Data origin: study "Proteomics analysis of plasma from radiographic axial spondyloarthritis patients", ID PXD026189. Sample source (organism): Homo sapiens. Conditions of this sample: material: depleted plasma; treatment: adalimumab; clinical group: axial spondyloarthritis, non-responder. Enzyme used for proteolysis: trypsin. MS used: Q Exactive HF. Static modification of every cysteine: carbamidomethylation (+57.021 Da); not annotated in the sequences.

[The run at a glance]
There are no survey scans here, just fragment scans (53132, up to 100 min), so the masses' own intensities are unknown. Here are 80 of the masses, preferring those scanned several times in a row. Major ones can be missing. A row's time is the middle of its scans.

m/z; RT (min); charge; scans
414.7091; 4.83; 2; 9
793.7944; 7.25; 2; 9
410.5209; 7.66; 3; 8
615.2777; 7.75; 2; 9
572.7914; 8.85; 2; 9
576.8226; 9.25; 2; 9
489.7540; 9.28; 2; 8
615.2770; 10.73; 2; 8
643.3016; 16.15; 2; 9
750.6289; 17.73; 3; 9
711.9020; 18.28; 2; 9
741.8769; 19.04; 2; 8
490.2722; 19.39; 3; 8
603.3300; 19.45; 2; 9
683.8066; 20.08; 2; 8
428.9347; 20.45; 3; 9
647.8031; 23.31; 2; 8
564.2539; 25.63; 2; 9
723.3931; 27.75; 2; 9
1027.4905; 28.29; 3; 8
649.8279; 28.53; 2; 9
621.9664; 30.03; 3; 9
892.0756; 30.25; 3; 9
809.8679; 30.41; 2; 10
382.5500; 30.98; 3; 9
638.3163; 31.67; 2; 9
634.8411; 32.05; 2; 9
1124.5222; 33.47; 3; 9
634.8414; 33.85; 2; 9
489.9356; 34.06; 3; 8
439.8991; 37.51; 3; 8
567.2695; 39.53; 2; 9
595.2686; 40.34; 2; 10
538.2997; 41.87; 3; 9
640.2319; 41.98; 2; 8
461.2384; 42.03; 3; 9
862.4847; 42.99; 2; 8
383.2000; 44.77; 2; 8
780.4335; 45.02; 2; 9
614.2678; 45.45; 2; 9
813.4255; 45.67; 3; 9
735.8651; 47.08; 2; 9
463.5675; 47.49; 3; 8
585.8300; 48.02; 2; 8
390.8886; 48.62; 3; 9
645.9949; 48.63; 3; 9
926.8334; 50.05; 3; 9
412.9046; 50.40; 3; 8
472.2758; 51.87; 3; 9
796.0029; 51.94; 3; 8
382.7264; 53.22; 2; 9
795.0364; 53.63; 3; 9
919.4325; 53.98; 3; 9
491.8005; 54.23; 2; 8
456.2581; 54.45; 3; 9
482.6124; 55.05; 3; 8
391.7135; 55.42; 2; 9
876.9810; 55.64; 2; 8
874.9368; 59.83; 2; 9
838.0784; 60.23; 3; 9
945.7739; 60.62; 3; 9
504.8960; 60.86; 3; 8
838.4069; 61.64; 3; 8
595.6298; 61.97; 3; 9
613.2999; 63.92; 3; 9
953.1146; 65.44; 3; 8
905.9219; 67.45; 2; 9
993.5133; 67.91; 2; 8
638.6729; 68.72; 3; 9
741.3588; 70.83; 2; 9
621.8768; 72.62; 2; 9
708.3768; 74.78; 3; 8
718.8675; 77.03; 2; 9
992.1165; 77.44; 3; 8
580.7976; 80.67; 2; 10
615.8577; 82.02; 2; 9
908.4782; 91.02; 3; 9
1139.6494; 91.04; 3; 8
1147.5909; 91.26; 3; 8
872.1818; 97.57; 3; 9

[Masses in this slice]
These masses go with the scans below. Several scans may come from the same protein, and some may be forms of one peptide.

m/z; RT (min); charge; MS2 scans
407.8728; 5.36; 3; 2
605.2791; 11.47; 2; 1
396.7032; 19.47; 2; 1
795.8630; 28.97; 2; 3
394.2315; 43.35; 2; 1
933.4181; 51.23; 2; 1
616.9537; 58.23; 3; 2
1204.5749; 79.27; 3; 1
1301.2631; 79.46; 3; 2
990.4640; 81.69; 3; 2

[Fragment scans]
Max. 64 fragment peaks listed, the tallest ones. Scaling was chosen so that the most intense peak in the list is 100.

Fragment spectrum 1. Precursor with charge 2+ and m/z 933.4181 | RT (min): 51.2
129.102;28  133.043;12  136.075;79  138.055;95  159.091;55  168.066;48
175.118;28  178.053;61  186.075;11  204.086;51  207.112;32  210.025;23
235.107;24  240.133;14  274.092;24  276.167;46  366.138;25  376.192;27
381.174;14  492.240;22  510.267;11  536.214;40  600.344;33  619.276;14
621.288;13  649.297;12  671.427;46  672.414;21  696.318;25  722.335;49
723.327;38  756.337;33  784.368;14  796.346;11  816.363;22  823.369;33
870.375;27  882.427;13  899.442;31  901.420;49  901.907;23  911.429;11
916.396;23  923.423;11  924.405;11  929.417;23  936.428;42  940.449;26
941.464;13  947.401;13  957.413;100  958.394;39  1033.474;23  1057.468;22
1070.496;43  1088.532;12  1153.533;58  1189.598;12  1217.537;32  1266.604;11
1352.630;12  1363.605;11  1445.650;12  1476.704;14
Annotation: imm. Y at 136.075, imm. W at 159.091, y1 at 175.118, a2 at 207.112, b2 at 235.107, y3 at 376.192, b4 at 536.214, y5 at 619.276, b5 at 649.297, y12++ at 723.327, y6 at 756.337, y13-CH4SO++ at 784.368, b6 at 796.346, y13++ at 816.363, y7 at 870.375, parent-CH4SO++ at 901.420, parent-H2O++ at 924.405, y8 at 957.413, y9 at 1070.496, y10-CH4SO at 1153.533, y10 at 1217.537, y12 at 1445.650
Ranked matches: {"AYWDIM(+15.99)ISNHQN(+0.98)SNR": "60%", "AYWDIM(+15.99)ISNHQ(+0.98)NSNR": "40%"}
Protein: Serum amyloid A-4 protein (SAA4, P35542)

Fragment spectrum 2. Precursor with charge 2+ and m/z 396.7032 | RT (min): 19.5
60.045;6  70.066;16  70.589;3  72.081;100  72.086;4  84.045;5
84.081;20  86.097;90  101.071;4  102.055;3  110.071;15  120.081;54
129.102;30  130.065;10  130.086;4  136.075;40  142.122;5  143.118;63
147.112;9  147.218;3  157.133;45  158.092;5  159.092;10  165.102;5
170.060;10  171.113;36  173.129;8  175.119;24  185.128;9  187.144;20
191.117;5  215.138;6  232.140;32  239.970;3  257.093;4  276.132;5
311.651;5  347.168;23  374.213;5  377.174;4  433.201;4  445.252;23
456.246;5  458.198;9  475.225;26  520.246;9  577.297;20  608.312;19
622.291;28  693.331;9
Annotation: imm. V at 72.081, imm. Q-NH3 at 84.045, imm. Q at 101.071, imm. F at 120.081, a2 at 143.118, y1-NH3 at 158.092, b2 at 171.113, y1 at 175.119, y2 at 232.140, internal FQ at 276.132, y5++ at 311.651, y3 at 347.168, y4-NH3 at 458.198, y4 at 475.225, y5 at 622.291, y6 at 693.331
Ranked matches: {"VAFQDGR": "99%"}
Protein: Cholesteryl ester transfer protein (CETP, P11597)

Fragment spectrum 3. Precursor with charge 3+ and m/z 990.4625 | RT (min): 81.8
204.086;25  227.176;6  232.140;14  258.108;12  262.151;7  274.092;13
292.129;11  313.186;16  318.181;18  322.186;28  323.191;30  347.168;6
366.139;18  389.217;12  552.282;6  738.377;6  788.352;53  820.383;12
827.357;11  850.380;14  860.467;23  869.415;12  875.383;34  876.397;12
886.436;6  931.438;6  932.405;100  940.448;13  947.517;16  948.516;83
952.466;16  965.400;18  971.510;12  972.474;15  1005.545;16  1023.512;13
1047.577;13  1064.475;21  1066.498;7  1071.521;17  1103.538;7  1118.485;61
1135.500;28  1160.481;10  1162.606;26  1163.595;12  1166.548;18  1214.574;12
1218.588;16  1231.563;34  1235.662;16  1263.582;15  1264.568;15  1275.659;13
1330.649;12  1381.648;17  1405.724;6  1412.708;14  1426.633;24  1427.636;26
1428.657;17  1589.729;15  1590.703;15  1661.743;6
Annotation: y2 at 232.140, y3 at 347.168, y8 at 788.352, y9 at 875.383, y16++ at 876.397, b9 at 886.436, y10 at 932.405, b11 at 1071.521, y11 at 1118.485, b22-H2O++ at 1166.548, b12 at 1218.588, y12 at 1231.563, y13 at 1330.649, b13 at 1381.648
Ranked matches: {"FSSHVGGTLGQFYQ(+0.98)EVLWGSPAASDDGR": "55%", "FSSHVGGTLGQFYQEVLWGSPAASDDGR as its M+1 isotope": "35%"}
Protein: Inter-alpha-trypsin inhibitor heavy chain H4 (ITIH4, Q14624)

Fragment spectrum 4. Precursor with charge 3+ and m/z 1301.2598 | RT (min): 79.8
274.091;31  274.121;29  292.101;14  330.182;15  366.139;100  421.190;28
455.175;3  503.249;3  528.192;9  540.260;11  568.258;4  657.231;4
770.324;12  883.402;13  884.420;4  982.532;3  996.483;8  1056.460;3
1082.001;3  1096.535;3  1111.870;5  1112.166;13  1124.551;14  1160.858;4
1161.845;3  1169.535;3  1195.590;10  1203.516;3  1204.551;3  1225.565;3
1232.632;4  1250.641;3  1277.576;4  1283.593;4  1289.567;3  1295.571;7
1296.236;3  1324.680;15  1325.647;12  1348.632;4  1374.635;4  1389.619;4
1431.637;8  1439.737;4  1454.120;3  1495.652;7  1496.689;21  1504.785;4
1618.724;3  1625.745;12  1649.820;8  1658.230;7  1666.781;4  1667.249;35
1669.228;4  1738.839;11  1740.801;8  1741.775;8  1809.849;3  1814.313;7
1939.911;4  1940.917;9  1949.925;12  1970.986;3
Annotation: b2 at 274.121, b3 at 421.190, internal CFF at 455.175, a4 at 540.260, b4 at 568.258, y6 at 770.324, y7 at 883.402, y8 at 996.483, y9 at 1124.551, y31+++ at 1160.858, y11 at 1324.680, y27++ at 1495.652, y13 at 1496.689, y29++ at 1618.724, y14 at 1625.745, y30-H2O++ at 1658.230, y30++ at 1667.249, y15 at 1738.839, y31++ at 1740.801, y32++ at 1814.313
Ranked matches: {"LCFFPFVEN(+0.98)GHSESSGQTHLEGDTVQIICNTGYR as its M+1 isotope": "65%", "LCFFPFVENGHSESSGQ(+0.98)THLEGDTVQIICNTGYR as its M+1 isotope": "25%"}
Protein: Complement factor H-related protein 1 (CFHR1, Q03591) (or a close relative)

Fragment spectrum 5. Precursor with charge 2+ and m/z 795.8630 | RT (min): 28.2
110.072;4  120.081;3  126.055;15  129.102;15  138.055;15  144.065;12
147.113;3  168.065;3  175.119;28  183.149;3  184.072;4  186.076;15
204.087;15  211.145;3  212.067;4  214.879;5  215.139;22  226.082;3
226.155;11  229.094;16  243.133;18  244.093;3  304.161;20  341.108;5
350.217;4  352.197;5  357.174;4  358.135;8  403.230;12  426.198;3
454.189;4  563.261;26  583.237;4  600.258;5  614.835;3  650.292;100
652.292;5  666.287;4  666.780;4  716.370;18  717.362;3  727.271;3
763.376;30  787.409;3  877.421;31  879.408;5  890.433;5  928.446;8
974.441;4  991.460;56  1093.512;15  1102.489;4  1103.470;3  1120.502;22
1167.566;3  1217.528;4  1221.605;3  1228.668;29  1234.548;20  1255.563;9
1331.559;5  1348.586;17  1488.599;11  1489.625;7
Annotation: y1 at 175.119, a2 at 215.139, internal NN at 229.094, b2 at 243.133, internal Q(+0.98)N at 244.093, y2 at 304.161, b3 at 357.174, internal Q(+0.98)NN at 358.135, y3 at 403.230, b4-NH3 at 454.189, y4 at 563.261, b5-NH3 at 583.237, b5 at 600.258, y5 at 650.292, y11-NH3++ at 666.287, y6 at 763.376, y7 at 877.421, y8-NH3 at 974.441, y8 at 991.460, y9-H2O at 1102.489, y9-NH3 at 1103.470, y9 at 1120.502, y10-NH3 at 1217.528, y10 at 1234.548, y11-NH3 at 1331.559, y11 at 1348.586
Ranked matches: {"LQ(+0.98)NNENNISCVER": "98%"}
Protein: Complement factor H-related protein 1 (CFHR1, Q03591) (or a close relative)

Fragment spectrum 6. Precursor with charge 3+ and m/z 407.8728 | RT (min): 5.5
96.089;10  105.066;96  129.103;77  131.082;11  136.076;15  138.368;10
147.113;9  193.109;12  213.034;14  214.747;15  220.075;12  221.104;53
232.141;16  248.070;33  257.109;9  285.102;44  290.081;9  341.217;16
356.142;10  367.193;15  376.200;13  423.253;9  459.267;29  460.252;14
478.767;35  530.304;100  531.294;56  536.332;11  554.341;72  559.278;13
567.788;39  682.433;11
Annotation: y1-H2O at 129.103, imm. Y at 136.076, y1 at 147.113, a2 at 220.075, b2 at 248.070, y3 at 341.217, y7++ at 423.253, y8-H2O++ at 478.767, y5 at 554.341, y9-NH3++ at 559.278, y9++ at 567.788, y6 at 682.433
Ranked matches: {"SCEYKGRPPK": "99%"}
Protein: Isoform LMW of Kininogen-1 (KNG1, P01042-2) (or a close relative)

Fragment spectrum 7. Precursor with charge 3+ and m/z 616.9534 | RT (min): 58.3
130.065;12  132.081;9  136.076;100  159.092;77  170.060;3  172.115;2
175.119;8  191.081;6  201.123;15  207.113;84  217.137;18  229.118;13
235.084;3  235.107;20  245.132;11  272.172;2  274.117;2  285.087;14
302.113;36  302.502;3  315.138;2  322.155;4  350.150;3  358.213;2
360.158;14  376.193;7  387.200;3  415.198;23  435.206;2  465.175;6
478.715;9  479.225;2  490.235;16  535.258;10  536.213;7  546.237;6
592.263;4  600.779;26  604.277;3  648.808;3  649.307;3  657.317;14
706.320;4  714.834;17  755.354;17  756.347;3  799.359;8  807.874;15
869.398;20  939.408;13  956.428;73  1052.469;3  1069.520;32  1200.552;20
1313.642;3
Annotation: imm. Y at 136.076, imm. W at 159.092, y1 at 175.119, internal IS at 201.123, a2 at 207.113, internal IM-CO at 217.137, internal DI at 229.118, b2 at 235.107, internal IM at 245.132, internal WD-CO at 274.117, internal WD at 302.113, internal YW-CO at 322.155, internal YW at 350.150, internal IMI at 358.213, internal DIM at 360.158, y3 at 376.193, internal WDI at 415.198, y7++ at 435.206, internal YWD at 465.175, y8++ at 478.715, y4 at 490.235, y9++ at 535.258, b4 at 536.213, internal WDIM at 546.237, y10-NH3++ at 592.263, y10++ at 600.779, y11-NH3++ at 648.808, b5 at 649.307, y11++ at 657.317, y12-NH3++ at 706.320, y12++ at 714.834, y6 at 755.354, y13-NH3++ at 799.359, y13++ at 807.874, y7 at 869.398, y8-NH3 at 939.408, y8 at 956.428, y9 at 1069.520, y10 at 1200.552, y11 at 1313.642
Ranked matches: {"AYWDIMISNHQNSNR": "99%"}
Protein: Serum amyloid A-4 protein (SAA4, P35542)

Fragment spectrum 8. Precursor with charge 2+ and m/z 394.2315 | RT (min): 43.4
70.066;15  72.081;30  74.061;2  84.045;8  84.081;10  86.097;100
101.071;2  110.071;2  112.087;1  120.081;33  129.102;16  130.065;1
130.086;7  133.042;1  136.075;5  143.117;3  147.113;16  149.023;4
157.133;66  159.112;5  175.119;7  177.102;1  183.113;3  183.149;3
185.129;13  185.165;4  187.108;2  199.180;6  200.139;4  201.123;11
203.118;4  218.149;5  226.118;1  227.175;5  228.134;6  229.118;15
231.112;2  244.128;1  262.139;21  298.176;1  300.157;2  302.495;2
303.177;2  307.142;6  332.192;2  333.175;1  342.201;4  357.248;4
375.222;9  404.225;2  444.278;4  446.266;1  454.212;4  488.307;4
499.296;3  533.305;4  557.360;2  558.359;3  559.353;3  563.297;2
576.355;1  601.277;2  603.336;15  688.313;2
Annotation: imm. V at 72.081, imm. E-H2O at 84.045, imm. K-NH3 at 84.081, imm. L/I at 86.097, y1-H2O at 129.102, y1-NH3 at 130.086, y1 at 147.113, internal LA-CO at 157.133, internal LA at 185.129, a2 at 201.123, b2 at 229.118, y2-H2O at 244.128, y2 at 262.139, internal AID at 300.157, b3 at 342.201, y3 at 375.222, y4 at 446.266
Ranked matches: {"EVLAIDK": "60%", "ALDLLDK": "20%"}

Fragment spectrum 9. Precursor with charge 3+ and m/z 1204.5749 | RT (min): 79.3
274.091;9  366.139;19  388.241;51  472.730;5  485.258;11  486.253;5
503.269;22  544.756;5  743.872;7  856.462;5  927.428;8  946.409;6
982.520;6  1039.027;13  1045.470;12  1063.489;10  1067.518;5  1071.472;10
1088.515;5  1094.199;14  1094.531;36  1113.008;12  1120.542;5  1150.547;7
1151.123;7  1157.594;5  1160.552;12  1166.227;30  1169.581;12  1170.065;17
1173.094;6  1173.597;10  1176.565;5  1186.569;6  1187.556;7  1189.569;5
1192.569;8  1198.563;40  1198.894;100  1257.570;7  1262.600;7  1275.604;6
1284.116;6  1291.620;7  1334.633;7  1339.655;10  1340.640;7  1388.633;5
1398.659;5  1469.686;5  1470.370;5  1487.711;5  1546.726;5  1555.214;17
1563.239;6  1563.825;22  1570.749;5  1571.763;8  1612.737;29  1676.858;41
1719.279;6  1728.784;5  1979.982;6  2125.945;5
Annotation: y3 at 388.241, y9++ at 472.730, y4-H2O at 485.258, y4 at 503.269, y11++ at 544.756, y14++ at 743.872, y9-NH3 at 927.428, b8 at 946.409, b9 at 1045.470, b19++ at 1063.489, y11-NH3 at 1071.472, y11 at 1088.515, y30+++ at 1094.199, y30+++ iso1 at 1094.531, b20++ at 1113.008, b21-H2O++ at 1160.552, y32+++ at 1166.227, b21++ at 1169.581, y21++ at 1176.565, parent-H2O+++ at 1198.563, parent-NH3+++ at 1198.894, y12-NH3 at 1257.570, b22++ at 1262.600, y24-NH3++ at 1275.604, y24++ at 1284.116, b24++ at 1334.633, y14-NH3 at 1469.686, b29-NH3++ at 1546.726, b29++ at 1555.214, b30++ at 1612.737, b32++ at 1719.279, b19 at 2125.945
Ranked matches: {"DTDRFSSHVGGTLGQFYQEVLWGSPAASDDGRR": "90%"}
Protein: Inter-alpha-trypsin inhibitor heavy chain H4 (ITIH4, Q14624)

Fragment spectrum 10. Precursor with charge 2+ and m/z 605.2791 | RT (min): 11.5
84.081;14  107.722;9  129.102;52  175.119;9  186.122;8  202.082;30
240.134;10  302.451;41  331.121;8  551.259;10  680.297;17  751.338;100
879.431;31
Annotation: imm. K-NH3 at 84.081, y1 at 175.119, b2 at 202.082, b3 at 331.121, y4 at 551.259, y5 at 680.297, y6 at 751.338, y7 at 879.431
Ranked matches: {"SNEKAEEW(+3.99)GR": "85%"}
Protein: Serum amyloid A-4 protein (SAA4, P35542)

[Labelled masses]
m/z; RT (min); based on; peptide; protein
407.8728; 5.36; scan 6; SCEYKGRPPK; KNG1 (or a close relative)
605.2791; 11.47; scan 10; SNEKAEEW(+3.99)GR; SAA4
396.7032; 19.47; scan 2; VAFQDGR; CETP
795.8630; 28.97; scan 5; LQ(+0.98)NNENNISCVER; CFHR1 (or a close relative)
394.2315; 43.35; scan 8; EVLAIDK (uncertain); -
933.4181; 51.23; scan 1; AYWDIM(+15.99)ISNHQN(+0.98)SNR (site uncertain); SAA4
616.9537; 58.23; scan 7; AYWDIMISNHQNSNR; SAA4
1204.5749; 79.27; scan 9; DTDRFSSHVGGTLGQFYQEVLWGSPAASDDGRR; ITIH4
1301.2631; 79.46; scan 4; LCFFPFVEN(+0.98)GHSESSGQTHLEGDTVQIICNTGYR as its M+1 isotope (uncertain); CFHR1 (or a close relative)
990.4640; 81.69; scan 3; FSSHVGGTLGQFYQ(+0.98)EVLWGSPAASDDGR (uncertain); ITIH4

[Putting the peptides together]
- Scans 1, 7 and 10: 2 peptides of Serum amyloid A-4 protein (SAA4, P35542). These scans cover residues 38-52 and 104-113 of its 130 residues.
- Scans 3 and 9: 2 peptides of Inter-alpha-trypsin inhibitor heavy chain H4 (ITIH4, Q14624). These scans cover residues 863-895 of its 930 residues.
- Scans 4 and 5: 2 peptides of Complement factor H-related protein 1 (CFHR1, Q03591). These scans cover residues 86-132 of its 330 residues. Each could also come from a close relative.